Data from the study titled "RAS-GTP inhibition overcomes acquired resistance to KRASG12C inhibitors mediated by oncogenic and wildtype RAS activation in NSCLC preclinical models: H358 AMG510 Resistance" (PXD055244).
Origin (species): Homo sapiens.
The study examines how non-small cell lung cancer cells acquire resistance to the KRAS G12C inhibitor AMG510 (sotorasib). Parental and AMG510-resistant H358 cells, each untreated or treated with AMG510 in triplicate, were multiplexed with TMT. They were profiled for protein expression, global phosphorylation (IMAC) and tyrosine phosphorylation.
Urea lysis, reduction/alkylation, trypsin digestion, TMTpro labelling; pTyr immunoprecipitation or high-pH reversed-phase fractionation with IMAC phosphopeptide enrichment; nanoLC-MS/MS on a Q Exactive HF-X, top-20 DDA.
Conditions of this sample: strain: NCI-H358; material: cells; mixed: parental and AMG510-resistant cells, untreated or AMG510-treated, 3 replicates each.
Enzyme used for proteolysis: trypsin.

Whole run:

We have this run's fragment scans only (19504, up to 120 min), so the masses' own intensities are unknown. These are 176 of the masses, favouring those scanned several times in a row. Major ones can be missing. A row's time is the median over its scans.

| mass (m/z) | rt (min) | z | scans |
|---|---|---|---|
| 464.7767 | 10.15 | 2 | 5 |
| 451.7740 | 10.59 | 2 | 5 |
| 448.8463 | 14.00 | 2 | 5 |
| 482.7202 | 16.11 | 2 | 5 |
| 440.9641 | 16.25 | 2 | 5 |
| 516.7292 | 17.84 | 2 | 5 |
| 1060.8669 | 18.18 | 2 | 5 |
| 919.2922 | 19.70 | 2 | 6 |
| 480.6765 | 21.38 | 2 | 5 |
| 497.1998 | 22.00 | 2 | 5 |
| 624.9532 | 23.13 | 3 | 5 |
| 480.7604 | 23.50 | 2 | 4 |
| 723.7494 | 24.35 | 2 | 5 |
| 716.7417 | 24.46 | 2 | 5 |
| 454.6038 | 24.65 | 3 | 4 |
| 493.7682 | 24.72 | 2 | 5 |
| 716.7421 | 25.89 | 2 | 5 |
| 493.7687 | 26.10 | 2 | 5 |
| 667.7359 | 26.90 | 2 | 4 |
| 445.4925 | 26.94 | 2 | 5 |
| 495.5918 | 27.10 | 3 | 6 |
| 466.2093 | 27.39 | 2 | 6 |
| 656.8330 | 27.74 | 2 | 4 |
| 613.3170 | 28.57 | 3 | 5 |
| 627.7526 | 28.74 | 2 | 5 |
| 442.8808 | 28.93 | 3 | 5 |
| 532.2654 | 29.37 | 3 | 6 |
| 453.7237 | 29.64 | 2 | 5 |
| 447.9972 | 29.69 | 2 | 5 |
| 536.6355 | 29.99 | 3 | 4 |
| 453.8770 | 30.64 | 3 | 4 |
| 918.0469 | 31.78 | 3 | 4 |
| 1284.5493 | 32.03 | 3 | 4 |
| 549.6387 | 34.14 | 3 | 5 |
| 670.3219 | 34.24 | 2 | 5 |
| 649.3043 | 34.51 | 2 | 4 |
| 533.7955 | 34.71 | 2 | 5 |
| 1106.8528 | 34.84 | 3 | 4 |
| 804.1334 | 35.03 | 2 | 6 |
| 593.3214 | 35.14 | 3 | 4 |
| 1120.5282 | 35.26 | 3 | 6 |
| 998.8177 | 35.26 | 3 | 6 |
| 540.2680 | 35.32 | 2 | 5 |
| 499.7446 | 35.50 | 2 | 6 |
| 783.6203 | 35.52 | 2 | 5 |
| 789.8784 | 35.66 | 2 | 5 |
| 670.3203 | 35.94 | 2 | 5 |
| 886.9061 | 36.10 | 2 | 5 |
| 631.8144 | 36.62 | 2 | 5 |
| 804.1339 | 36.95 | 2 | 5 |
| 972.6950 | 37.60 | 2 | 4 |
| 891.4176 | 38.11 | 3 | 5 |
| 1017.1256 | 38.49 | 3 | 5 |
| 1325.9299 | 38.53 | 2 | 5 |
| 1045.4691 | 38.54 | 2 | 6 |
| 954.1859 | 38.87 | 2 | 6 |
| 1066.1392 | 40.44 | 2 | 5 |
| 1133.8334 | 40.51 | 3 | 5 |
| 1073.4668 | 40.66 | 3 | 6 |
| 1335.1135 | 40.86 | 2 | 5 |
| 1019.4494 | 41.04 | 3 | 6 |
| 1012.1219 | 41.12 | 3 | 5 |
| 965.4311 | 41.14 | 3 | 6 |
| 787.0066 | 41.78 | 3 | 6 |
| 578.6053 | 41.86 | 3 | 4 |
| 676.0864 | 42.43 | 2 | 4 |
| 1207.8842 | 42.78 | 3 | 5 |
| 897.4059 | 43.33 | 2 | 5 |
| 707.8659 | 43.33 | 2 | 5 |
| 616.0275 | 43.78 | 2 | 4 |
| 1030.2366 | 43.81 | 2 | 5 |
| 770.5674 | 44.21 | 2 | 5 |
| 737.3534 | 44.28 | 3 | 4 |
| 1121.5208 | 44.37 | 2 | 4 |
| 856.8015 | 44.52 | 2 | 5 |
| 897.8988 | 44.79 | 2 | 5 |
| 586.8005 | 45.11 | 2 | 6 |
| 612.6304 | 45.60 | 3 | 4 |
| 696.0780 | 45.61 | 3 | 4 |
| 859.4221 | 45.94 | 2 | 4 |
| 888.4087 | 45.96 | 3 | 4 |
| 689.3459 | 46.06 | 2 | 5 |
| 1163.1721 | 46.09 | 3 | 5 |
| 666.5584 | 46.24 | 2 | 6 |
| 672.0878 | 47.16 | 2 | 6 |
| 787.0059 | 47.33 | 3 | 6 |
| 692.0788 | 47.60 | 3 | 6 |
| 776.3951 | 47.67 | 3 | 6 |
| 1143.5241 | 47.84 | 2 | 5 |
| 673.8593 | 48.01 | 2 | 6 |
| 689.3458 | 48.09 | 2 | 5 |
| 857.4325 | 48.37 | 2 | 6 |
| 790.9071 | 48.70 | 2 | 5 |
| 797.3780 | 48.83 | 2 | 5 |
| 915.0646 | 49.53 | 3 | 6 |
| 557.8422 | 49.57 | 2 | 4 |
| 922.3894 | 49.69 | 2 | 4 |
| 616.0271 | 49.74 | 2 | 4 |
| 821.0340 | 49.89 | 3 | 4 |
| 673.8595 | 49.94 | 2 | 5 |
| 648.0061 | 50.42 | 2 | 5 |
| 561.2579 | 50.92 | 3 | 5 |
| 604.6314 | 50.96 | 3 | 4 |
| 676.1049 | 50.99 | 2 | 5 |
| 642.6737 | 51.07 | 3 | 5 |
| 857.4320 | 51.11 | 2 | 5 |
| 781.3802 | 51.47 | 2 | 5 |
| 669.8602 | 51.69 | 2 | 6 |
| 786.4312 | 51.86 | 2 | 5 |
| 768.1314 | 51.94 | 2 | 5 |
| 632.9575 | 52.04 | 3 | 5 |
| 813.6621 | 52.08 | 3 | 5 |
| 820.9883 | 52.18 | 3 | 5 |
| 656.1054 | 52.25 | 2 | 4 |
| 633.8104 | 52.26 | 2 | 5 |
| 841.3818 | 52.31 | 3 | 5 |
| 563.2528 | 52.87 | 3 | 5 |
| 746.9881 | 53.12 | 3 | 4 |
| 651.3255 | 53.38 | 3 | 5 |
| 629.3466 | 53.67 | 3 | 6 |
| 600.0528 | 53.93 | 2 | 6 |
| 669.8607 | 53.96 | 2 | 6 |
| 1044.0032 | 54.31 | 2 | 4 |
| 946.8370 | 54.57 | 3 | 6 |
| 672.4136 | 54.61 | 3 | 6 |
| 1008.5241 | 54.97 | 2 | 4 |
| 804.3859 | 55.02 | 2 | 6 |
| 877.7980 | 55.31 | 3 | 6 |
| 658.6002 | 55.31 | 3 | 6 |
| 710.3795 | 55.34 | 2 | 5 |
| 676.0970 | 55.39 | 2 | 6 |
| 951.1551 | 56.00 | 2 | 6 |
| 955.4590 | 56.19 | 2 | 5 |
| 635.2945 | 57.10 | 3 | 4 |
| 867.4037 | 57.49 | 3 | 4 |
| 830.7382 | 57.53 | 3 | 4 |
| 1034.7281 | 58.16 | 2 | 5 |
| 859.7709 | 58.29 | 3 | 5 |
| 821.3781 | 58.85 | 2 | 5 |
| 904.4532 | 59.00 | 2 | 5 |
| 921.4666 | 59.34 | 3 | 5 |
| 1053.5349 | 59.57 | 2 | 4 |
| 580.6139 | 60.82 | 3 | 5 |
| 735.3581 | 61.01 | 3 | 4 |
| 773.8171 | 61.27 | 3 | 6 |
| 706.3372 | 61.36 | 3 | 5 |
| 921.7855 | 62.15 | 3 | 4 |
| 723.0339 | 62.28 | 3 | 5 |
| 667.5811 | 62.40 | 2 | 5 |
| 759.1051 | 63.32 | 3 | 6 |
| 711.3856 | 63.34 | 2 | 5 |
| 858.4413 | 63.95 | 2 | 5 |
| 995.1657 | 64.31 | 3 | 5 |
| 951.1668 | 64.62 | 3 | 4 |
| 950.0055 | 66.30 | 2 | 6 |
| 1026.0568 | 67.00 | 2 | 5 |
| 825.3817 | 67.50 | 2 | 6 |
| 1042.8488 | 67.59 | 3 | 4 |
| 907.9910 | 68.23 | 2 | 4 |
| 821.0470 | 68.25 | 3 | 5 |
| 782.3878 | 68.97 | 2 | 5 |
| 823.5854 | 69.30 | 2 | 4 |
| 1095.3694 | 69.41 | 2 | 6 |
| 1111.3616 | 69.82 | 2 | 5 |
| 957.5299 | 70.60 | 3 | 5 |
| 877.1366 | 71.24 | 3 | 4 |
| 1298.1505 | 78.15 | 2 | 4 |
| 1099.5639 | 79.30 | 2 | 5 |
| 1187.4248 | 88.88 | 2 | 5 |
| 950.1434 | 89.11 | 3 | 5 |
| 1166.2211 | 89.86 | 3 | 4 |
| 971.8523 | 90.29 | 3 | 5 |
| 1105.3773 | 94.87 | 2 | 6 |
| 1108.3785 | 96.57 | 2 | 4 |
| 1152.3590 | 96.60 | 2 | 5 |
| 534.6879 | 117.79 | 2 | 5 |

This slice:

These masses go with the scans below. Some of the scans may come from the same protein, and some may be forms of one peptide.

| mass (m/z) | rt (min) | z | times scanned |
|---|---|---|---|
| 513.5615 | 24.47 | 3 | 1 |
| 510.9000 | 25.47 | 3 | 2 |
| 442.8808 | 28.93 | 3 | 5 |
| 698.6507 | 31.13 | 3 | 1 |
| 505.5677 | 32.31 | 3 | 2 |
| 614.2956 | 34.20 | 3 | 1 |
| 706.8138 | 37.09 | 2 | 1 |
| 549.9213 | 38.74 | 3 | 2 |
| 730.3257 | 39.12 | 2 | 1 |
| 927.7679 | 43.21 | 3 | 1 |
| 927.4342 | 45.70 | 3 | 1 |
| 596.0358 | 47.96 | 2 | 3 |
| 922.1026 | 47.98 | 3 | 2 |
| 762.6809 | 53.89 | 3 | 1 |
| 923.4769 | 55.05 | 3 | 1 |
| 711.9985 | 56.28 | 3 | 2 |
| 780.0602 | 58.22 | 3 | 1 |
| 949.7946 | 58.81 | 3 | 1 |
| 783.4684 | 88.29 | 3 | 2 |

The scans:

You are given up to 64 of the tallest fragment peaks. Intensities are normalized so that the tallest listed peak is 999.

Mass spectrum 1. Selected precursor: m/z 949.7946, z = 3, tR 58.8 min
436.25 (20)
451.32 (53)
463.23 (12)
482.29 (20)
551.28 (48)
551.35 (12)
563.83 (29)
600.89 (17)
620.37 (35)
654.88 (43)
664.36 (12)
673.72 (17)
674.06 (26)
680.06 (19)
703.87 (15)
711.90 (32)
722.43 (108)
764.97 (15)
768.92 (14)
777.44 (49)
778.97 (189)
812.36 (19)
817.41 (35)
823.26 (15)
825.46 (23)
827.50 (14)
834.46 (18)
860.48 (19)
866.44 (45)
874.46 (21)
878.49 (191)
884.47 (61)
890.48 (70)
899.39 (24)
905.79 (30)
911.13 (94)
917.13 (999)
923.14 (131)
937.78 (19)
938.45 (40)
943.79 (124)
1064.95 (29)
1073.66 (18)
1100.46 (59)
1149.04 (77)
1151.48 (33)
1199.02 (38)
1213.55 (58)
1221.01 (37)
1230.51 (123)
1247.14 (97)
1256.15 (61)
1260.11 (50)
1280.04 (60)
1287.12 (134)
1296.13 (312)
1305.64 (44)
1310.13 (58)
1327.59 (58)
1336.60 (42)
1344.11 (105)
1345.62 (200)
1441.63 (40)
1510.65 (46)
Matches:
1. [TMTpro]-MDTC[Carbamidomethyl]SSNLNNS[Phospho]IY[Phospho]K[TMTpro]K[TMTpro] [99%]
Fragment ions:
436.25 (20) <b1>
451.32 (53) <y1>
463.23 (12) <unknown>
482.29 (20) <unknown>
551.28 (48) <b2>
551.35 (12) <unknown>
563.83 (29) <y3++>
600.89 (17) <unknown>
620.37 (35) <y4++>
654.88 (43) <y5-H3PO4++>
664.36 (12) <unknown>
673.72 (17) <unknown>
674.06 (26) <unknown>
680.06 (19) <unknown>
703.87 (15) <y5++>
711.90 (32) <y6-H3PO4++>
722.43 (108) <unknown>
764.97 (15) <unknown>
768.92 (14) <y7-H3PO4++>
777.44 (49) <unknown>
778.97 (189) <unknown>
812.36 (19) <b4>
817.41 (35) <unknown>
823.26 (15) <unknown>
825.46 (23) <y8-H3PO4++>
827.50 (14) <unknown>
834.46 (18) <unknown>
860.48 (19) <unknown>
866.44 (45) <unknown>
874.46 (21) <y8++>
878.49 (191) <unknown>
884.47 (61) <unknown>
890.48 (70) <unknown>
899.39 (24) <b5>
905.79 (30) <unknown>
911.13 (94) <unknown>
917.13 (999) <precursor-H3PO4+++>
923.14 (131) <unknown>
937.78 (19) <unknown>
938.45 (40) <unknown>
943.79 (124) <precursor-H2O+++>
1064.95 (29) <unknown>
1073.66 (18) <unknown>
1100.46 (59) <b7>
1149.04 (77) <y13++>
1151.48 (33) <unknown>
1199.02 (38) <b14++>
1213.55 (58) <b8>
1221.01 (37) <unknown>
1230.51 (123) <unknown>
1247.14 (97) <unknown>
1256.15 (61) <unknown>
1260.11 (50) <unknown>
1280.04 (60) <unknown>
1287.12 (134) <unknown>
1296.13 (312) <unknown>
1305.64 (44) <unknown>
1310.13 (58) <unknown>
1327.59 (58) <b9>
1336.60 (42) <unknown>
1344.11 (105) <unknown>
1345.62 (200) <unknown>
1441.63 (40) <b10>
1510.65 (46) <b11-H3PO4>

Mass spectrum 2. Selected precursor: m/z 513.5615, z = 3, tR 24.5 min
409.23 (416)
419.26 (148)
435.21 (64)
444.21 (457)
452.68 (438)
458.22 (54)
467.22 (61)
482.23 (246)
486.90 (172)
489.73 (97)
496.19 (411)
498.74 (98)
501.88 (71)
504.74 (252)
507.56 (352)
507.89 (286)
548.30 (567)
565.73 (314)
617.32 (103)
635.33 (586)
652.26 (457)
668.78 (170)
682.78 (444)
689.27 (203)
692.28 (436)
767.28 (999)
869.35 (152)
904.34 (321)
Matches:
1. [TMTpro]-NESHDY[Phospho]PHR [99%]
Fragment ions:
409.23 (416) <y3>
419.26 (148) <b1>
435.21 (64) <b5-H2O++>
444.21 (457) <b5++>
452.68 (438) <y6++>
458.22 (54) <unknown>
467.22 (61) <unknown>
482.23 (246) <unknown>
486.90 (172) <unknown>
489.73 (97) <unknown>
496.19 (411) <y7++>
498.74 (98) <unknown>
501.88 (71) <unknown>
504.74 (252) <unknown>
507.56 (352) <precursor-H2O+++>
507.89 (286) <precursor-NH3+++>
548.30 (567) <b2>
565.73 (314) <b6++>
617.32 (103) <b3-H2O>
635.33 (586) <b3>
652.26 (457) <y4>
668.78 (170) <unknown>
682.78 (444) <b8++>
689.27 (203) <unknown>
692.28 (436) <unknown>
767.28 (999) <y5>
869.35 (152) <unknown>
904.34 (321) <y6>

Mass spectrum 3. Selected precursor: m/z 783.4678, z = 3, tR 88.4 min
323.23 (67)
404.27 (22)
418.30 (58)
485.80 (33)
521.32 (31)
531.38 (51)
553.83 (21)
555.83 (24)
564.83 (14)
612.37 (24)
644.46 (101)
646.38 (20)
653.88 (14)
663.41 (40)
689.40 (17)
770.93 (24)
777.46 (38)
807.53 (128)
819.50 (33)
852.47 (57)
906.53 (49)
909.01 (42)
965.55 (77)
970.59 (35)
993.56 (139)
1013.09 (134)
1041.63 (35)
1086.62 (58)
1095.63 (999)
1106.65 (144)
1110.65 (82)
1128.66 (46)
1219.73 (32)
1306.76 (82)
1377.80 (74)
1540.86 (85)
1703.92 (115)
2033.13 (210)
Matches: no peptide assigned

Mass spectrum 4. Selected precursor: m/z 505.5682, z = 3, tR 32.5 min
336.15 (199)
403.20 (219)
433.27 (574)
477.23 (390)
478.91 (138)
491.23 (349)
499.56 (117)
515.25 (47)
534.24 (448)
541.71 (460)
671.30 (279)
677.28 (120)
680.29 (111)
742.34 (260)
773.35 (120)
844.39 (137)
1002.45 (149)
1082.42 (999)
Matches:
1. [TMTpro]-QPY[Phospho]AHMNGGR [99%]
Fragment ions:
336.15 (199) <y6++>
403.20 (219) <y4>
433.27 (574) <b1>
477.23 (390) <unknown>
478.91 (138) <unknown>
491.23 (349) <b5++>
499.56 (117) <precursor-H2O+++>
515.25 (47) <unknown>
534.24 (448) <y5>
541.71 (460) <y9++>
671.30 (279) <y6>
677.28 (120) <unknown>
680.29 (111) <unknown>
742.34 (260) <y7>
773.35 (120) <b3>
844.39 (137) <b4>
1002.45 (149) <unknown>
1082.42 (999) <y9>

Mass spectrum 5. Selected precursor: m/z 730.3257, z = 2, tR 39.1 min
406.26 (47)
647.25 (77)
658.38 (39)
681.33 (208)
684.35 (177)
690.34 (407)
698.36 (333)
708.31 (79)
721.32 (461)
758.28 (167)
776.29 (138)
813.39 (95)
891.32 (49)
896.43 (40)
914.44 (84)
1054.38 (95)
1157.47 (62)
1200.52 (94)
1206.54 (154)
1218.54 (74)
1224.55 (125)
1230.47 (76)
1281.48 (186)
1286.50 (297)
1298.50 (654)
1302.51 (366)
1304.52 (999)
Matches:
1. [TMTpro]-TYDETY[Phospho]QR [99%]
Fragment ions:
406.26 (47) <b1>
647.25 (77) <y4>
658.38 (39) <unknown>
681.33 (208) <precursor-H3PO4++>
684.35 (177) <b3>
690.34 (407) <unknown>
698.36 (333) <unknown>
708.31 (79) <unknown>
721.32 (461) <precursor-H2O++>
758.28 (167) <y5-H2O>
776.29 (138) <y5>
813.39 (95) <b4>
891.32 (49) <y6>
896.43 (40) <b5-H2O>
914.44 (84) <b5>
1054.38 (95) <y7>
1157.47 (62) <b6>
1200.52 (94) <unknown>
1206.54 (154) <unknown>
1218.54 (74) <unknown>
1224.55 (125) <unknown>
1230.47 (76) <unknown>
1281.48 (186) <unknown>
1286.50 (297) <unknown>
1298.50 (654) <unknown>
1302.51 (366) <unknown>
1304.52 (999) <unknown>

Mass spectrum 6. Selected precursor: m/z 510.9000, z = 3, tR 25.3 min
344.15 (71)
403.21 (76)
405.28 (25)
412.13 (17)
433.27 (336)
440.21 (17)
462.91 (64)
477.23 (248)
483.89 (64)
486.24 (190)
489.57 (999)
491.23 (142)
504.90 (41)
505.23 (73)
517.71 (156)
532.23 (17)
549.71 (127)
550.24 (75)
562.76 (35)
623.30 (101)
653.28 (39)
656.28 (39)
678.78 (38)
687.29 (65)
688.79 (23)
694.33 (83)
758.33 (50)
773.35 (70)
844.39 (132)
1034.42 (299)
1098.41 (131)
Relative to scan 4, this peptide measures about 16.00 Da heavier. Recurring here: scan 4's b1, b3, b4, b5++ and y4. Shifted by that mass, divided by the ion's charge: that scan's y5 to 550.24, y6 to 687.29, y6++ to 344.15, y7 to 758.33, y9 to 1098.41.
Matches:
1. [TMTpro]-QPY[Phospho]AHM[Oxidation]NGGR [99%]
Fragment ions:
344.15 (71) <y6++>
403.21 (76) <y4>
405.28 (25) <a1>
412.13 (17) <int. PY[Phospho]A>
433.27 (336) <b1>
440.21 (17) <unknown>
462.91 (64) <unknown>
477.23 (248) <unknown>
483.89 (64) <unknown>
486.24 (190) <y5-CH4SO>
489.57 (999) <precursor-CH4SO+++>
491.23 (142) <b5++>
504.90 (41) <precursor-H2O+++>
505.23 (73) <precursor-NH3+++>
517.71 (156) <y9-CH4SO++>
532.23 (17) <unknown>
549.71 (127) <y9++>
550.24 (75) <y5>
562.76 (35) <unknown>
623.30 (101) <y6-CH4SO>
653.28 (39) <unknown>
656.28 (39) <unknown>
678.78 (38) <b9++>
687.29 (65) <y6>
688.79 (23) <unknown>
694.33 (83) <y7-CH4SO>
758.33 (50) <y7>
773.35 (70) <b3>
844.39 (132) <b4>
1034.42 (299) <y9-CH4SO>
1098.41 (131) <y9>

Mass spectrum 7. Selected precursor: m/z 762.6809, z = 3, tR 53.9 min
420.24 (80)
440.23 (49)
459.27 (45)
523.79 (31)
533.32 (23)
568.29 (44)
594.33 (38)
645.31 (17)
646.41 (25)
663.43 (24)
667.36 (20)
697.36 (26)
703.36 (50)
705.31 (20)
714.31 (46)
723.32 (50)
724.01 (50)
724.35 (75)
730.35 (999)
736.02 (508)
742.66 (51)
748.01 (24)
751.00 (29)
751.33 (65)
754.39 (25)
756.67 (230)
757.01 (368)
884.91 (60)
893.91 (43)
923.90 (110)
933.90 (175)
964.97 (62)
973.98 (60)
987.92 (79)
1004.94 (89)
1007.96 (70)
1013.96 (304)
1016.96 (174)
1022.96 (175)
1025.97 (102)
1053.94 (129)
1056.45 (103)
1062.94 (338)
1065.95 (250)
Matches:
1. [TMTpro]-DILDREY[Phospho]Y[Phospho]SVQQHR [60%]
2. [TMTpro]-DILDREY[Phospho]YS[Phospho]VQQHR [30%]
3. [TMTpro]-DILDREYY[Phospho]S[Phospho]VQQHR [5%]
Fragment ions for the first candidate:
420.24 (80) <b1>
440.23 (49) <y3>
459.27 (45) <b5++>
523.79 (31) <b6++>
533.32 (23) <b2>
568.29 (44) <y4>
594.33 (38) <unknown>
645.31 (17) <b7++>
646.41 (25) <b3>
663.43 (24) <unknown>
667.36 (20) <y5>
697.36 (26) <unknown>
703.36 (50) <unknown>
705.31 (20) <unknown>
714.31 (46) <unknown>
723.32 (50) <unknown>
724.01 (50) <unknown>
724.35 (75) <unknown>
730.35 (999) <unknown>
736.02 (508) <unknown>
742.66 (51) <unknown>
748.01 (24) <unknown>
751.00 (29) <unknown>
751.33 (65) <unknown>
754.39 (25) <y6>
756.67 (230) <precursor-H2O+++>
757.01 (368) <precursor-NH3+++>
884.91 (60) <unknown>
893.91 (43) <unknown>
923.90 (110) <b11++>
933.90 (175) <y13++>
964.97 (62) <unknown>
973.98 (60) <unknown>
987.92 (79) <b12++>
1004.94 (89) <unknown>
1007.96 (70) <unknown>
1013.96 (304) <unknown>
1016.96 (174) <unknown>
1022.96 (175) <unknown>
1025.97 (102) <unknown>
1053.94 (129) <unknown>
1056.45 (103) <b13++>
1062.94 (338) <unknown>
1065.95 (250) <unknown>

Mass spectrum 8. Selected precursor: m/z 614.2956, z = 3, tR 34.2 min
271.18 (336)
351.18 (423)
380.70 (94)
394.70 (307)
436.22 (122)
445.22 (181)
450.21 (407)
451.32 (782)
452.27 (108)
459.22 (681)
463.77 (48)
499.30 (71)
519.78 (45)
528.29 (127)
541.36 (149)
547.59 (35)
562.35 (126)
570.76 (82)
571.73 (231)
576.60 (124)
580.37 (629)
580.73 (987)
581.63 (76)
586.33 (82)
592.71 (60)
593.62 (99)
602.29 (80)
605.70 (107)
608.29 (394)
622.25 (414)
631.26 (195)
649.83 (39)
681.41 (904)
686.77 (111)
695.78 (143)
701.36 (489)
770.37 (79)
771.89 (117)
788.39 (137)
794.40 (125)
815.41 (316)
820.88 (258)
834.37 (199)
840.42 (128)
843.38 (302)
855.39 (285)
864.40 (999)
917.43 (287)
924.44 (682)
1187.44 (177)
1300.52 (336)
Matches:
1. [TMTpro]-HGSDSEY[Phospho]TEK[TMTpro] [90%]
Fragment ions:
271.18 (336) <unknown>
351.18 (423) <b4++>
380.70 (94) <unknown>
394.70 (307) <b5++>
436.22 (122) <unknown>
445.22 (181) <unknown>
450.21 (407) <b6-H2O++>
451.32 (782) <y1>
452.27 (108) <unknown>
459.22 (681) <b6++>
463.77 (48) <unknown>
499.30 (71) <b2>
519.78 (45) <unknown>
528.29 (127) <unknown>
541.36 (149) <unknown>
547.59 (35) <unknown>
562.35 (126) <y2-H2O>
570.76 (82) <y6++>
571.73 (231) <b7-H2O++>
576.60 (124) <unknown>
580.37 (629) <y2>
580.73 (987) <b7++>
581.63 (76) <precursor-H3PO4+++>
586.33 (82) <b3>
592.71 (60) <unknown>
593.62 (99) <unknown>
602.29 (80) <unknown>
605.70 (107) <unknown>
608.29 (394) <precursor-H2O+++>
622.25 (414) <b8-H2O++>
631.26 (195) <b8++>
649.83 (39) <unknown>
681.41 (904) <y3>
686.77 (111) <b9-H2O++>
695.78 (143) <b9++>
701.36 (489) <b4>
770.37 (79) <b5-H2O>
771.89 (117) <unknown>
788.39 (137) <b5>
794.40 (125) <unknown>
815.41 (316) <unknown>
820.88 (258) <unknown>
834.37 (199) <unknown>
840.42 (128) <unknown>
843.38 (302) <unknown>
855.39 (285) <unknown>
864.40 (999) <unknown>
917.43 (287) <b6>
924.44 (682) <y4>
1187.44 (177) <unknown>
1300.52 (336) <unknown>

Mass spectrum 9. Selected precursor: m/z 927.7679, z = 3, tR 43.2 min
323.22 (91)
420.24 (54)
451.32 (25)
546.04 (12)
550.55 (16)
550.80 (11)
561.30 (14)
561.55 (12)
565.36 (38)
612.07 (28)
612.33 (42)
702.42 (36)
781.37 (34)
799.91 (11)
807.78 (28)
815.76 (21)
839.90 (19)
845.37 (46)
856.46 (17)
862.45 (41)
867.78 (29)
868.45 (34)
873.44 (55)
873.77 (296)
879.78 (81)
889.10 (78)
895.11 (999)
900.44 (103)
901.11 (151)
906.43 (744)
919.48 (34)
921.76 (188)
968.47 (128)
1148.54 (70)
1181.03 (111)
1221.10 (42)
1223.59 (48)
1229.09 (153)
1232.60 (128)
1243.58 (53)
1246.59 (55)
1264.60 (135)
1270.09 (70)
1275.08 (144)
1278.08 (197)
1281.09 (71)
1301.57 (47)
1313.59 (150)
Matches:
1. [TMTpro]-DM[Oxidation]YDK[TMTpro]EY[Phospho]Y[Phospho]SVHNK[TMTpro] via the M+1 peak [40%]
2. [TMTpro]-DM[Oxidation]YDK[TMTpro]EYY[Phospho]S[Phospho]VHNK[TMTpro] via the M+1 peak [25%]
3. [TMTpro]-DM[Oxidation]YDK[TMTpro]EY[Phospho]YS[Phospho]VHNK[TMTpro] via the M+1 peak [20%]
Fragment ions for the first candidate:
323.22 (91) <unknown>
420.24 (54) <b1>
451.32 (25) <y1>
546.04 (12) <unknown>
550.55 (16) <unknown>
550.80 (11) <unknown>
561.30 (14) <unknown>
561.55 (12) <unknown>
565.36 (38) <y2>
612.07 (28) <unknown>
612.33 (42) <unknown>
702.42 (36) <y3>
781.37 (34) <b4-CH4SO>
799.91 (11) <unknown>
807.78 (28) <unknown>
815.76 (21) <unknown>
839.90 (19) <unknown>
845.37 (46) <b4>
856.46 (17) <unknown>
862.45 (41) <unknown>
867.78 (29) <unknown>
868.45 (34) <unknown>
873.44 (55) <unknown>
873.77 (296) <unknown>
879.78 (81) <unknown>
889.10 (78) <unknown>
895.11 (999) <unknown>
900.44 (103) <unknown>
901.11 (151) <unknown>
906.43 (744) <unknown>
919.48 (34) <unknown>
921.76 (188) <precursor-NH3+++>
968.47 (128) <y9++>
1148.54 (70) <unknown>
1181.03 (111) <y12++>
1221.10 (42) <unknown>
1223.59 (48) <unknown>
1229.09 (153) <unknown>
1232.60 (128) <unknown>
1243.58 (53) <unknown>
1246.59 (55) <unknown>
1264.60 (135) <unknown>
1270.09 (70) <unknown>
1275.08 (144) <unknown>
1278.08 (197) <unknown>
1281.09 (71) <unknown>
1301.57 (47) <unknown>
1313.59 (150) <unknown>

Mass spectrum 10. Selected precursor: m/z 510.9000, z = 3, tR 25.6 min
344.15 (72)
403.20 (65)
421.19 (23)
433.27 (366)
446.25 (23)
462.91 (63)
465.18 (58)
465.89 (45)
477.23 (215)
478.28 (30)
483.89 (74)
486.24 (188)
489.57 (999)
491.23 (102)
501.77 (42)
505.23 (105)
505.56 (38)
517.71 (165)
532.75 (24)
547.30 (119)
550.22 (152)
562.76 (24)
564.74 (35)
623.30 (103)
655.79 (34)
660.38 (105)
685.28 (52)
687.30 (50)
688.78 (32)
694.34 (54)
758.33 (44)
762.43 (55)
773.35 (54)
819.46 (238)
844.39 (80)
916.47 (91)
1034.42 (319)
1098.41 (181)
Same precursor as scan 6 and at about the same time. Recurring here: scan 6's b3, b4, b5++, y4, y6, y6++, y7 and y9.
Matches:
1. [TMTpro]-QPY[Phospho]AHM[Oxidation]NGGR [99%]
Fragment ions:
344.15 (72) <y6++>
403.20 (65) <y4>
421.19 (23) <unknown>
433.27 (366) <b1>
446.25 (23) <unknown>
462.91 (63) <unknown>
465.18 (58) <unknown>
465.89 (45) <unknown>
477.23 (215) <unknown>
478.28 (30) <unknown>
483.89 (74) <unknown>
486.24 (188) <y5-CH4SO>
489.57 (999) <precursor-CH4SO+++>
491.23 (102) <b5++>
501.77 (42) <unknown>
505.23 (105) <unknown>
505.56 (38) <unknown>
517.71 (165) <unknown>
532.75 (24) <unknown>
547.30 (119) <unknown>
550.22 (152) <unknown>
562.76 (24) <unknown>
564.74 (35) <b6++>
623.30 (103) <y6-CH4SO>
655.79 (34) <unknown>
660.38 (105) <unknown>
685.28 (52) <unknown>
687.30 (50) <y6>
688.78 (32) <unknown>
694.34 (54) <y7-CH4SO>
758.33 (44) <y7>
762.43 (55) <unknown>
773.35 (54) <b3>
819.46 (238) <unknown>
844.39 (80) <b4>
916.47 (91) <unknown>
1034.42 (319) <y9-CH4SO>
1098.41 (181) <y9>

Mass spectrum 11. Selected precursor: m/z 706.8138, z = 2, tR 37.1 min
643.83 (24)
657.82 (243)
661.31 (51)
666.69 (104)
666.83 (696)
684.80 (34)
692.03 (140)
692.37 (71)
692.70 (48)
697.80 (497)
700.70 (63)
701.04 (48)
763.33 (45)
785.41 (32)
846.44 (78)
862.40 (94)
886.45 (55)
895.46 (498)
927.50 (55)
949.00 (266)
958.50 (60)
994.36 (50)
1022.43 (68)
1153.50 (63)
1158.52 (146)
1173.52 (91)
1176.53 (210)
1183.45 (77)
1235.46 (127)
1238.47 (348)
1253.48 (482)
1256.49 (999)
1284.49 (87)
Matches:
1. [TMTpro]-NTY[Phospho]VC[Carbamidomethyl]SER [98%]
Fragment ions:
643.83 (24) <unknown>
657.82 (243) <precursor-H3PO4++>
661.31 (51) <unknown>
666.69 (104) <unknown>
666.83 (696) <unknown>
684.80 (34) <unknown>
692.03 (140) <unknown>
692.37 (71) <unknown>
692.70 (48) <unknown>
697.80 (497) <precursor-H2O++>
700.70 (63) <unknown>
701.04 (48) <unknown>
763.33 (45) <b3>
785.41 (32) <unknown>
846.44 (78) <unknown>
862.40 (94) <b4>
886.45 (55) <unknown>
895.46 (498) <unknown>
927.50 (55) <unknown>
949.00 (266) <unknown>
958.50 (60) <unknown>
994.36 (50) <y7>
1022.43 (68) <b5>
1153.50 (63) <unknown>
1158.52 (146) <unknown>
1173.52 (91) <unknown>
1176.53 (210) <unknown>
1183.45 (77) <unknown>
1235.46 (127) <unknown>
1238.47 (348) <unknown>
1253.48 (482) <unknown>
1256.49 (999) <unknown>
1284.49 (87) <unknown>

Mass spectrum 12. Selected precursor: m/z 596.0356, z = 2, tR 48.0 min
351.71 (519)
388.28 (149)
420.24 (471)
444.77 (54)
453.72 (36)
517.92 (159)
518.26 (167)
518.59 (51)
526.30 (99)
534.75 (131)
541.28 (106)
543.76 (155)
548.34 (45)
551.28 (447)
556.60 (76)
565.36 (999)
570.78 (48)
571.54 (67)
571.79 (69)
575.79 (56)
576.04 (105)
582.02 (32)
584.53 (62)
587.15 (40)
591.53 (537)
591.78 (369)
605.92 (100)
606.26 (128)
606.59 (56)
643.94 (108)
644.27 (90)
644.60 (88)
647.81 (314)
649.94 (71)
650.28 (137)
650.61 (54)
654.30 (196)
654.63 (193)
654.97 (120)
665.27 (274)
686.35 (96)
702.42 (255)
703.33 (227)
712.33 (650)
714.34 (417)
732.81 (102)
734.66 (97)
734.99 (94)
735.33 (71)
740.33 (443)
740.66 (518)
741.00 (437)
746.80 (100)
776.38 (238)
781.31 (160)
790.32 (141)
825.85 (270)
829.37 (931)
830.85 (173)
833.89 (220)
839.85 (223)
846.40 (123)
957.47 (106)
Matches: no peptide assigned

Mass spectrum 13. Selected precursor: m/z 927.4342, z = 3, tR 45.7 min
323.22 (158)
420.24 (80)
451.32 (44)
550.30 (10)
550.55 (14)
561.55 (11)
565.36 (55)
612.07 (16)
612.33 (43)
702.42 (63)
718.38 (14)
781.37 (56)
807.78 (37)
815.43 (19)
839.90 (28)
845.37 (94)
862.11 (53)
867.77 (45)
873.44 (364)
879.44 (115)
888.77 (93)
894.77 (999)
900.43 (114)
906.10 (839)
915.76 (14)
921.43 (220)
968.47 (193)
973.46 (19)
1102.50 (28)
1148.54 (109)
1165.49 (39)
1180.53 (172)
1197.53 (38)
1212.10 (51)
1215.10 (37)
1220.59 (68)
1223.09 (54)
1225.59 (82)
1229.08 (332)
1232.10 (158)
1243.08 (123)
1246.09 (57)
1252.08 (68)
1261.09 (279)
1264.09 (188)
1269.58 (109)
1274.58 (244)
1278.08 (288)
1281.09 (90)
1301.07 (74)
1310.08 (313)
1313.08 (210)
Matches:
1. [TMTpro]-DM[Oxidation]YDK[TMTpro]EY[Phospho]Y[Phospho]SVHNK[TMTpro] [80%]
Fragment ions:
323.22 (158) <unknown>
420.24 (80) <b1>
451.32 (44) <y1>
550.30 (10) <unknown>
550.55 (14) <unknown>
561.55 (11) <unknown>
565.36 (55) <y2>
612.07 (16) <unknown>
612.33 (43) <unknown>
702.42 (63) <y3>
718.38 (14) <unknown>
781.37 (56) <b4-CH4SO>
807.78 (37) <unknown>
815.43 (19) <unknown>
839.90 (28) <unknown>
845.37 (94) <b4>
862.11 (53) <unknown>
867.77 (45) <unknown>
873.44 (364) <unknown>
879.44 (115) <unknown>
888.77 (93) <unknown>
894.77 (999) <precursor-H3PO4+++>
900.43 (114) <unknown>
906.10 (839) <precursor-CH4SO+++>
915.76 (14) <unknown>
921.43 (220) <precursor-H2O+++>
968.47 (193) <y9++>
973.46 (19) <unknown>
1102.50 (28) <unknown>
1148.54 (109) <unknown>
1165.49 (39) <b12++>
1180.53 (172) <unknown>
1197.53 (38) <unknown>
1212.10 (51) <unknown>
1215.10 (37) <unknown>
1220.59 (68) <unknown>
1223.09 (54) <unknown>
1225.59 (82) <unknown>
1229.08 (332) <unknown>
1232.10 (158) <unknown>
1243.08 (123) <unknown>
1246.09 (57) <unknown>
1252.08 (68) <unknown>
1261.09 (279) <unknown>
1264.09 (188) <unknown>
1269.58 (109) <unknown>
1274.58 (244) <unknown>
1278.08 (288) <unknown>
1281.09 (90) <unknown>
1301.07 (74) <unknown>
1310.08 (313) <unknown>
1313.08 (210) <unknown>

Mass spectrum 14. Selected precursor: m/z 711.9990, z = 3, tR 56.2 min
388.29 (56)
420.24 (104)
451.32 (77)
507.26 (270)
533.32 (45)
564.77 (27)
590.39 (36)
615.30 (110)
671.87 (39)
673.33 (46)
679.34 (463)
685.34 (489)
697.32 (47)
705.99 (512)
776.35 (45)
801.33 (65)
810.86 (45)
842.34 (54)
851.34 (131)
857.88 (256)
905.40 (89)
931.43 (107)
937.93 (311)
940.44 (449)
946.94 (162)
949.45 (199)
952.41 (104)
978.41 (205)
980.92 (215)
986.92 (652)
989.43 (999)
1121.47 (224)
Matches:
1. [TMTpro]-DIY[Phospho]ETDYY[Phospho]RK[TMTpro] [60%]
2. [TMTpro]-DIY[Phospho]ETDY[Phospho]YRK[TMTpro] [40%]
Fragment ions for the first candidate:
388.29 (56) <unknown>
420.24 (104) <b1>
451.32 (77) <y1>
507.26 (270) <y4++>
533.32 (45) <b2>
564.77 (27) <y5++>
590.39 (36) <y2-NH3>
615.30 (110) <y6++>
671.87 (39) <unknown>
673.33 (46) <unknown>
679.34 (463) <precursor-H3PO4+++>
685.34 (489) <unknown>
697.32 (47) <unknown>
705.99 (512) <precursor-H2O+++>
776.35 (45) <b3>
801.33 (65) <y8++>
810.86 (45) <unknown>
842.34 (54) <b9++>
851.34 (131) <unknown>
857.88 (256) <y9++>
905.40 (89) <b4>
931.43 (107) <unknown>
937.93 (311) <unknown>
940.44 (449) <unknown>
946.94 (162) <unknown>
949.45 (199) <unknown>
952.41 (104) <unknown>
978.41 (205) <unknown>
980.92 (215) <unknown>
986.92 (652) <unknown>
989.43 (999) <unknown>
1121.47 (224) <b6>

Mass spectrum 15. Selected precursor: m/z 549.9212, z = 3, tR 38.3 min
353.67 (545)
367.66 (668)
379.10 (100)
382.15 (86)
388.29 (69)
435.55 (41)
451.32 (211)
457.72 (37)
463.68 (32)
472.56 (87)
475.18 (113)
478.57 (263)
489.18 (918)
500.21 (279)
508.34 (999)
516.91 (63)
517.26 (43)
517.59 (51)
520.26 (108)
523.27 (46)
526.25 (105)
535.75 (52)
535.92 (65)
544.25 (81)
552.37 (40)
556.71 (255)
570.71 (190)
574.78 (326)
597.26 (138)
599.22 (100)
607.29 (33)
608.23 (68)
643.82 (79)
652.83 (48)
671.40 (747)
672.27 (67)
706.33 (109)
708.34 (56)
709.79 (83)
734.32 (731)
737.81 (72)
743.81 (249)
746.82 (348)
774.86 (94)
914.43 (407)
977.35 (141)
Matches:
1. [Acetyl]-GDERPHY[Phospho]YGK[TMTpro] [99%]
Fragment ions:
353.67 (545) <unknown>
367.66 (668) <b6++>
379.10 (100) <unknown>
382.15 (86) <unknown>
388.29 (69) <unknown>
435.55 (41) <y7+++>
451.32 (211) <y1>
457.72 (37) <y4++>
463.68 (32) <unknown>
472.56 (87) <unknown>
475.18 (113) <unknown>
478.57 (263) <y8+++>
489.18 (918) <b7++>
500.21 (279) <b4>
508.34 (999) <y2>
516.91 (63) <y9+++>
517.26 (43) <precursor-H3PO4+++>
517.59 (51) <precursor-H3PO4+++ iso1>
520.26 (108) <int. ERPH>
523.27 (46) <unknown>
526.25 (105) <y5++>
535.75 (52) <unknown>
535.92 (65) <unknown>
544.25 (81) <precursor-NH3+++>
552.37 (40) <unknown>
556.71 (255) <unknown>
570.71 (190) <b8++>
574.78 (326) <y6++>
597.26 (138) <b5>
599.22 (100) <b9++>
607.29 (33) <unknown>
608.23 (68) <unknown>
643.82 (79) <unknown>
652.83 (48) <y7++>
671.40 (747) <y3>
672.27 (67) <unknown>
706.33 (109) <a6>
708.34 (56) <y8-H2O++>
709.79 (83) <unknown>
734.32 (731) <b6>
737.81 (72) <unknown>
743.81 (249) <unknown>
746.82 (348) <unknown>
774.86 (94) <y9++>
914.43 (407) <y4>
977.35 (141) <b7>

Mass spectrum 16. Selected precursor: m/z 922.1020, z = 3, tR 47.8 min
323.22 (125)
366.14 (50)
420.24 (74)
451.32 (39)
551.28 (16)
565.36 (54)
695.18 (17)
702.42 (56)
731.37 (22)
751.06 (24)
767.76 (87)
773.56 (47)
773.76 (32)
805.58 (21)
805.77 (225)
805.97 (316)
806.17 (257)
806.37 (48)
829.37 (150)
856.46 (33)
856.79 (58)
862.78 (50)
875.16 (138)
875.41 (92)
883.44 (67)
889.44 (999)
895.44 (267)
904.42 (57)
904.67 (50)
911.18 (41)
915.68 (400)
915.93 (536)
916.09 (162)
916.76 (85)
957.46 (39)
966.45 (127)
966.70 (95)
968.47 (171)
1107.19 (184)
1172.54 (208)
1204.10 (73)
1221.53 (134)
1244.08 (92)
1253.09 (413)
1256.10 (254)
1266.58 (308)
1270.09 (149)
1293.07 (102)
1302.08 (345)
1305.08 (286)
Matches:
1. [TMTpro]-DMYDK[TMTpro]EY[Phospho]Y[Phospho]SVHNK[TMTpro] [90%]
Fragment ions:
323.22 (125) <unknown>
366.14 (50) <unknown>
420.24 (74) <b1>
451.32 (39) <y1>
551.28 (16) <b2>
565.36 (54) <y2>
695.18 (17) <unknown>
702.42 (56) <y3>
731.37 (22) <unknown>
751.06 (24) <unknown>
767.76 (87) <unknown>
773.56 (47) <unknown>
773.76 (32) <unknown>
805.58 (21) <unknown>
805.77 (225) <unknown>
805.97 (316) <unknown>
806.17 (257) <unknown>
806.37 (48) <unknown>
829.37 (150) <b4>
856.46 (33) <unknown>
856.79 (58) <unknown>
862.78 (50) <unknown>
875.16 (138) <unknown>
875.41 (92) <unknown>
883.44 (67) <unknown>
889.44 (999) <precursor-H3PO4+++>
895.44 (267) <unknown>
904.42 (57) <unknown>
904.67 (50) <unknown>
911.18 (41) <unknown>
915.68 (400) <unknown>
915.93 (536) <unknown>
916.09 (162) <precursor-H2O+++>
916.76 (85) <unknown>
957.46 (39) <unknown>
966.45 (127) <unknown>
966.70 (95) <unknown>
968.47 (171) <y9++>
1107.19 (184) <unknown>
1172.54 (208) <unknown>
1204.10 (73) <unknown>
1221.53 (134) <unknown>
1244.08 (92) <unknown>
1253.09 (413) <unknown>
1256.10 (254) <unknown>
1266.58 (308) <unknown>
1270.09 (149) <unknown>
1293.07 (102) <unknown>
1302.08 (345) <unknown>
1305.08 (286) <unknown>

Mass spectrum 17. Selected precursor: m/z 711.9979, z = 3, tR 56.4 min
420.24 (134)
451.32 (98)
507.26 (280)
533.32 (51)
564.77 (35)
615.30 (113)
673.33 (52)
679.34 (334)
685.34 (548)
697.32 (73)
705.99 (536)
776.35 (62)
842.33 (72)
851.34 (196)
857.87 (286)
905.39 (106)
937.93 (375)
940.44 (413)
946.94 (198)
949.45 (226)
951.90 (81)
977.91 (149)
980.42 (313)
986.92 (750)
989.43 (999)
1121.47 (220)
Matches:
1. [TMTpro]-DIY[Phospho]ETDYY[Phospho]RK[TMTpro] [65%]
2. [TMTpro]-DIY[Phospho]ETDY[Phospho]YRK[TMTpro] [30%]
Fragment ions for the first candidate:
420.24 (134) <b1>
451.32 (98) <y1>
507.26 (280) <y4++>
533.32 (51) <b2>
564.77 (35) <y5++>
615.30 (113) <y6++>
673.33 (52) <unknown>
679.34 (334) <precursor-H3PO4+++>
685.34 (548) <unknown>
697.32 (73) <unknown>
705.99 (536) <precursor-H2O+++>
776.35 (62) <b3>
842.33 (72) <b9++>
851.34 (196) <unknown>
857.87 (286) <y9++>
905.39 (106) <b4>
937.93 (375) <unknown>
940.44 (413) <unknown>
946.94 (198) <unknown>
949.45 (226) <unknown>
951.90 (81) <unknown>
977.91 (149) <unknown>
980.42 (313) <unknown>
986.92 (750) <unknown>
989.43 (999) <unknown>
1121.47 (220) <b6>

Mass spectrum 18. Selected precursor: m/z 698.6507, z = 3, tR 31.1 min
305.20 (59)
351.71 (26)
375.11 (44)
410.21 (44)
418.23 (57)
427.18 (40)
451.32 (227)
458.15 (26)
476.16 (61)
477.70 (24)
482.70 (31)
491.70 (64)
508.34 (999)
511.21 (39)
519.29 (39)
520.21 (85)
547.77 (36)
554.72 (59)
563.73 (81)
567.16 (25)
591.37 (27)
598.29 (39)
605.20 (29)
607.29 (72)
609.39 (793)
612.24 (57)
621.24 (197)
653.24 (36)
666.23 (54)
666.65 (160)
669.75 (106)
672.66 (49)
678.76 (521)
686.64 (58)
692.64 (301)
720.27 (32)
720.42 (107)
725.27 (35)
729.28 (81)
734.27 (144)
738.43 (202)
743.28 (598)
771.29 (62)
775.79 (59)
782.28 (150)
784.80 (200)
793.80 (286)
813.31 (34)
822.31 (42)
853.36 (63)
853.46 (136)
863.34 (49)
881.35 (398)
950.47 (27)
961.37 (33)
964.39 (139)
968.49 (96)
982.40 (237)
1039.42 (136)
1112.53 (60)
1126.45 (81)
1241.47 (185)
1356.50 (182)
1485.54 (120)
Matches:
1. [TMTpro]-MEAET[Phospho]GSS[Phospho]VETGK[TMTpro] [40%]
2. [TMTpro]-MEAET[Phospho]GS[Phospho]SVETGK[TMTpro] [40%]
3. [TMTpro]-MEAETGS[Phospho]S[Phospho]VETGK[TMTpro] [10%]
Fragment ions for the first candidate:
305.20 (59) <y3++>
351.71 (26) <unknown>
375.11 (44) <unknown>
410.21 (44) <unknown>
418.23 (57) <unknown>
427.18 (40) <unknown>
451.32 (227) <y1>
458.15 (26) <unknown>
476.16 (61) <unknown>
477.70 (24) <unknown>
482.70 (31) <unknown>
491.70 (64) <unknown>
508.34 (999) <y2>
511.21 (39) <unknown>
519.29 (39) <unknown>
520.21 (85) <unknown>
547.77 (36) <unknown>
554.72 (59) <unknown>
563.73 (81) <unknown>
567.16 (25) <unknown>
591.37 (27) <y3-H2O>
598.29 (39) <unknown>
605.20 (29) <unknown>
607.29 (72) <unknown>
609.39 (793) <y3>
612.24 (57) <unknown>
621.24 (197) <unknown>
653.24 (36) <unknown>
666.23 (54) <unknown>
666.65 (160) <unknown>
669.75 (106) <unknown>
672.66 (49) <unknown>
678.76 (521) <unknown>
686.64 (58) <unknown>
692.64 (301) <precursor-H2O+++>
720.27 (32) <unknown>
720.42 (107) <y4-H2O>
725.27 (35) <unknown>
729.28 (81) <unknown>
734.27 (144) <unknown>
738.43 (202) <y4>
743.28 (598) <unknown>
771.29 (62) <unknown>
775.79 (59) <unknown>
782.28 (150) <unknown>
784.80 (200) <unknown>
793.80 (286) <unknown>
813.31 (34) <unknown>
822.31 (42) <unknown>
853.36 (63) <unknown>
853.46 (136) <unknown>
863.34 (49) <unknown>
881.35 (398) <unknown>
950.47 (27) <unknown>
961.37 (33) <unknown>
964.39 (139) <unknown>
968.49 (96) <unknown>
982.40 (237) <unknown>
1039.42 (136) <unknown>
1112.53 (60) <unknown>
1126.45 (81) <unknown>
1241.47 (185) <unknown>
1356.50 (182) <b9>
1485.54 (120) <b10>

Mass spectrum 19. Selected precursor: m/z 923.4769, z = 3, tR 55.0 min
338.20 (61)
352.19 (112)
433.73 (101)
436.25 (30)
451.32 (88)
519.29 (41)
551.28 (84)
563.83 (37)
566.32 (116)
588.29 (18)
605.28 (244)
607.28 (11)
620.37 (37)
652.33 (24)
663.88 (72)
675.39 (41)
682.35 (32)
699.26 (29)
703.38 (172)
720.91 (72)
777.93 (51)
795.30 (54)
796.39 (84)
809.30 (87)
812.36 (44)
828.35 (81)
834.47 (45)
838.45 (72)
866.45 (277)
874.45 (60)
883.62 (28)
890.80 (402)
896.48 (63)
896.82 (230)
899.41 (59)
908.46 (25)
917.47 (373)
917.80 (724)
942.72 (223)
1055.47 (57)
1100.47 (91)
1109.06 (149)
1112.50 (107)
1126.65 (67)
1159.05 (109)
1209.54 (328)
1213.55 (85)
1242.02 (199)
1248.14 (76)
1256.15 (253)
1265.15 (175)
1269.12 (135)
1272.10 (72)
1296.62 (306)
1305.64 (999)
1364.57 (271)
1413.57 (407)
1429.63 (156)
Matches:
1. [TMTpro]-MDTC[Carbamidomethyl]SSNLNNSIY[Phospho]K[TMTpro]K[TMTpro] via the M+1 peak [99%]
Fragment ions:
338.20 (61) <unknown>
352.19 (112) <unknown>
433.73 (101) <unknown>
436.25 (30) <b1>
451.32 (88) <y1>
519.29 (41) <unknown>
551.28 (84) <b2>
563.83 (37) <y3++>
566.32 (116) <unknown>
588.29 (18) <unknown>
605.28 (244) <unknown>
607.28 (11) <unknown>
620.37 (37) <y4++>
652.33 (24) <b3>
663.88 (72) <y5++>
675.39 (41) <unknown>
682.35 (32) <unknown>
699.26 (29) <unknown>
703.38 (172) <unknown>
720.91 (72) <y6++>
777.93 (51) <y7++>
795.30 (54) <unknown>
796.39 (84) <unknown>
809.30 (87) <unknown>
812.36 (44) <b4>
828.35 (81) <unknown>
834.47 (45) <y8++>
838.45 (72) <unknown>
866.45 (277) <unknown>
874.45 (60) <unknown>
883.62 (28) <y2>
890.80 (402) <unknown>
896.48 (63) <unknown>
896.82 (230) <unknown>
899.41 (59) <unknown>
908.46 (25) <unknown>
917.47 (373) <precursor-NH3+++>
917.80 (724) <precursor-NH3+++ iso1>
942.72 (223) <unknown>
1055.47 (57) <unknown>
1100.47 (91) <b7>
1109.06 (149) <y13++>
1112.50 (107) <unknown>
1126.65 (67) <y3>
1159.05 (109) <b14++>
1209.54 (328) <unknown>
1213.55 (85) <b8>
1242.02 (199) <unknown>
1248.14 (76) <unknown>
1256.15 (253) <unknown>
1265.15 (175) <unknown>
1269.12 (135) <unknown>
1272.10 (72) <unknown>
1296.62 (306) <unknown>
1305.64 (999) <unknown>
1364.57 (271) <unknown>
1413.57 (407) <unknown>
1429.63 (156) <unknown>

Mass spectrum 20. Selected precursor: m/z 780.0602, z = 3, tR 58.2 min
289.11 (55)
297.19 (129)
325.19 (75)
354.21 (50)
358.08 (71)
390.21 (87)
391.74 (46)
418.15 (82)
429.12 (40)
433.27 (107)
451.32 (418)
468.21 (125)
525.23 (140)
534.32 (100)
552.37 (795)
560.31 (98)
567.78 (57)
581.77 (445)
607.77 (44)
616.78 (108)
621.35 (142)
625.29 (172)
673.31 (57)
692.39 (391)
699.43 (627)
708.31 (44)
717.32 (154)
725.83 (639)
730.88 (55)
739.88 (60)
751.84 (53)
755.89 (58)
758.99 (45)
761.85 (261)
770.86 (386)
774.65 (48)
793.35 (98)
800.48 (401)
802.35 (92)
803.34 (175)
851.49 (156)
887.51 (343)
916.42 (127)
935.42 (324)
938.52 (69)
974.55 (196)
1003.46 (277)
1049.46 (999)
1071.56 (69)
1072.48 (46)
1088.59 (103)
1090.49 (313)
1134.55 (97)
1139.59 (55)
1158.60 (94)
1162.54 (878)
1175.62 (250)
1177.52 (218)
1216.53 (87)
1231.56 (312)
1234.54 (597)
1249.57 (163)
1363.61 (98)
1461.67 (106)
Matches:
1. [TMTpro]-QTSAY[Phospho]NISNSSTFTK[TMTpro] via the M+1 peak [99%]
Fragment ions:
289.11 (55) <int. SNS>
297.19 (129) <unknown>
325.19 (75) <unknown>
354.21 (50) <unknown>
358.08 (71) <int. Y[Phospho]N>
390.21 (87) <unknown>
391.74 (46) <y4-H2O++>
418.15 (82) <unknown>
429.12 (40) <int. AY[Phospho]N>
433.27 (107) <b1>
451.32 (418) <y1>
468.21 (125) <unknown>
525.23 (140) <unknown>
534.32 (100) <b2>
552.37 (795) <y2>
560.31 (98) <unknown>
567.78 (57) <unknown>
581.77 (445) <unknown>
607.77 (44) <unknown>
616.78 (108) <unknown>
621.35 (142) <b3>
625.29 (172) <unknown>
673.31 (57) <unknown>
692.39 (391) <b4>
699.43 (627) <y3>
708.31 (44) <unknown>
717.32 (154) <unknown>
725.83 (639) <unknown>
730.88 (55) <unknown>
739.88 (60) <unknown>
751.84 (53) <unknown>
755.89 (58) <unknown>
758.99 (45) <unknown>
761.85 (261) <unknown>
770.86 (386) <unknown>
774.65 (48) <unknown>
793.35 (98) <unknown>
800.48 (401) <y4>
802.35 (92) <unknown>
803.34 (175) <unknown>
851.49 (156) <unknown>
887.51 (343) <y5>
916.42 (127) <unknown>
935.42 (324) <b5>
938.52 (69) <unknown>
974.55 (196) <y6>
1003.46 (277) <unknown>
1049.46 (999) <b6>
1071.56 (69) <y7-NH3>
1072.48 (46) <unknown>
1088.59 (103) <y7>
1090.49 (313) <unknown>
1134.55 (97) <a7>
1139.59 (55) <unknown>
1158.60 (94) <y8-NH3>
1162.54 (878) <b7>
1175.62 (250) <y8>
1177.52 (218) <unknown>
1216.53 (87) <unknown>
1231.56 (312) <b8-H2O>
1234.54 (597) <unknown>
1249.57 (163) <b8>
1363.61 (98) <b9>
1461.67 (106) <unknown>

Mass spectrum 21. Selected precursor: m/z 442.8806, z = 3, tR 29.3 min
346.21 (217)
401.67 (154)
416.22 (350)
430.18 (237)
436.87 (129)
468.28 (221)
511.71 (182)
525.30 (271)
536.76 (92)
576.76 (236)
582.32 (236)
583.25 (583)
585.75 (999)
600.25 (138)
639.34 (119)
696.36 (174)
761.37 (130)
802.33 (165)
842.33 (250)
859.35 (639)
Matches:
1. [TMTpro]-YGGGGY[Phospho]GRR [99%]
Fragment ions:
346.21 (217) <unknown>
401.67 (154) <y7++>
416.22 (350) <unknown>
430.18 (237) <y8++>
436.87 (129) <precursor-H2O+++>
468.28 (221) <b1>
511.71 (182) <unknown>
525.30 (271) <b2>
536.76 (92) <unknown>
576.76 (236) <b8++>
582.32 (236) <b3>
583.25 (583) <unknown>
585.75 (999) <unknown>
600.25 (138) <unknown>
639.34 (119) <b4>
696.36 (174) <b5>
761.37 (130) <unknown>
802.33 (165) <y7>
842.33 (250) <y8-NH3>
859.35 (639) <y8>

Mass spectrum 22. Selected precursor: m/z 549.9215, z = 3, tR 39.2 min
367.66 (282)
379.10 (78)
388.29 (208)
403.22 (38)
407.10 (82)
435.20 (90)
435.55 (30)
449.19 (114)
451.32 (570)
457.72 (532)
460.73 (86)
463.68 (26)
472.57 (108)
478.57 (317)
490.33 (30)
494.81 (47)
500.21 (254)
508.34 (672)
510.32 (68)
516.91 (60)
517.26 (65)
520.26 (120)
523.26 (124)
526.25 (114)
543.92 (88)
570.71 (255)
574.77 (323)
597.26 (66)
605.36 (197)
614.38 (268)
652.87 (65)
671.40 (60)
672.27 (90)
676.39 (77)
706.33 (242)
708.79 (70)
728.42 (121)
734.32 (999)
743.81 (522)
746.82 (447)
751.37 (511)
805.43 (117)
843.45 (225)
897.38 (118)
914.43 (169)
The same precursor as scan 15. A modification may sit on another residue here, which would move the fragments between the two sites. Shared peaks include that scan's y2, y4, y4++, y5++, y6++, y7+++, y8+++ and y9+++.
Matches:
1. [Acetyl]-GDERPHYY[Phospho]GK[TMTpro] [99%]
Fragment ions:
367.66 (282) <b6++>
379.10 (78) <int. YY[Phospho]-CO>
388.29 (208) <unknown>
403.22 (38) <unknown>
407.10 (82) <int. YY[Phospho]>
435.20 (90) <unknown>
435.55 (30) <y7+++>
449.19 (114) <b7++>
451.32 (570) <y1>
457.72 (532) <y4++>
460.73 (86) <unknown>
463.68 (26) <unknown>
472.57 (108) <unknown>
478.57 (317) <y8+++>
490.33 (30) <y2-H2O>
494.81 (47) <unknown>
500.21 (254) <b4>
508.34 (672) <y2>
510.32 (68) <unknown>
516.91 (60) <y9+++>
517.26 (65) <precursor-H3PO4+++>
520.26 (120) <int. ERPH>
523.26 (124) <unknown>
526.25 (114) <y5++>
543.92 (88) <precursor-H2O+++>
570.71 (255) <b8++>
574.77 (323) <y6++>
597.26 (66) <b5>
605.36 (197) <unknown>
614.38 (268) <unknown>
652.87 (65) <unknown>
671.40 (60) <unknown>
672.27 (90) <unknown>
676.39 (77) <unknown>
706.33 (242) <a6>
708.79 (70) <unknown>
728.42 (121) <unknown>
734.32 (999) <b6>
743.81 (522) <unknown>
746.82 (447) <unknown>
751.37 (511) <y3>
805.43 (117) <unknown>
843.45 (225) <unknown>
897.38 (118) <b7>
914.43 (169) <y4>

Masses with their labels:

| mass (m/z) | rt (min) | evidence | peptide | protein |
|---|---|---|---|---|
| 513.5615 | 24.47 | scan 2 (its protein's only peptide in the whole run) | [TMTpro]-NESHDY[Phospho]PHR | PTPN2 (rests on one peptide) |
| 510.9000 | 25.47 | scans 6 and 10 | [TMTpro]-QPY[Phospho]AHM[Oxidation]NGGR | IGF1R |
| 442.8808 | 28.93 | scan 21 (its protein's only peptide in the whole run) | [TMTpro]-YGGGGY[Phospho]GRR | SRSF2 (rests on one peptide) |
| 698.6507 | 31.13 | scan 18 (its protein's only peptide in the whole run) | [TMTpro]-MEAET[Phospho]GSS[Phospho]VETGK[TMTpro] (site uncertain) | PHEX (rests on one peptide) |
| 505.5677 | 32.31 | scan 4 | [TMTpro]-QPY[Phospho]AHMNGGR | IGF1R |
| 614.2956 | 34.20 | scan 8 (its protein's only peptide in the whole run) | [TMTpro]-HGSDSEY[Phospho]TEK[TMTpro] | EPHB3 (rests on one peptide) |
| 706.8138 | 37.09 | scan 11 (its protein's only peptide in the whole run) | [TMTpro]-NTY[Phospho]VC[Carbamidomethyl]SER | MARK3 (rests on one peptide) |
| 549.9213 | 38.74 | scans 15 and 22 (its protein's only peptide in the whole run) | [Acetyl]-GDERPHY[Phospho]YGK[TMTpro] | SLC44A2 (rests on one peptide) |
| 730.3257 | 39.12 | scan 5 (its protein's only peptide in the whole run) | [TMTpro]-TYDETY[Phospho]QR | PPP1R12A (rests on one peptide) |
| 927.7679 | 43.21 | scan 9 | [TMTpro]-DM[Oxidation]YDK[TMTpro]EY[Phospho]Y[Phospho]SVHNK[TMTpro] via the M+1 peak (site uncertain) | MET |
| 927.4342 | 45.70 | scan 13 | [TMTpro]-DM[Oxidation]YDK[TMTpro]EY[Phospho]Y[Phospho]SVHNK[TMTpro] (uncertain) | MET, if the peptide is right |
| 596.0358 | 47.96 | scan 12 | unassigned | - |
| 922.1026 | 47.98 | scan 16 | [TMTpro]-DMYDK[TMTpro]EY[Phospho]Y[Phospho]SVHNK[TMTpro] | MET |
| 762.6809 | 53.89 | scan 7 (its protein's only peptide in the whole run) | [TMTpro]-DILDREY[Phospho]Y[Phospho]SVQQHR (site uncertain) | MST1R (rests on one peptide) |
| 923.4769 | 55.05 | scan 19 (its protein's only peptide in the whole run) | [TMTpro]-MDTC[Carbamidomethyl]SSNLNNSIY[Phospho]K[TMTpro]K[TMTpro] via the M+1 peak | F2R (rests on one peptide) |
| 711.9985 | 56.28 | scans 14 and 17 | [TMTpro]-DIY[Phospho]ETDYY[Phospho]RK[TMTpro] (site uncertain) | IGF1R (or a close relative) |
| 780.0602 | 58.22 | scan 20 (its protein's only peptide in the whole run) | [TMTpro]-QTSAY[Phospho]NISNSSTFTK[TMTpro] via the M+1 peak | PLXNA1 (rests on one peptide) |
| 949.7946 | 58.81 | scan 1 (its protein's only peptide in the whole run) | [TMTpro]-MDTC[Carbamidomethyl]SSNLNNS[Phospho]IY[Phospho]K[TMTpro]K[TMTpro] | F2R (rests on one peptide) |
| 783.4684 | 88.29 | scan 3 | unassigned | - |

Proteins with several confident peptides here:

- Scans 4, 6, 10, 14 and 17: 2 peptides of Insulin-like growth factor 1 receptor (IGF1R, P08069). These scans cover residues 1159-1168 and 1344-1353 of its 1367 residues. 1 of the peptides could also come from a close relative.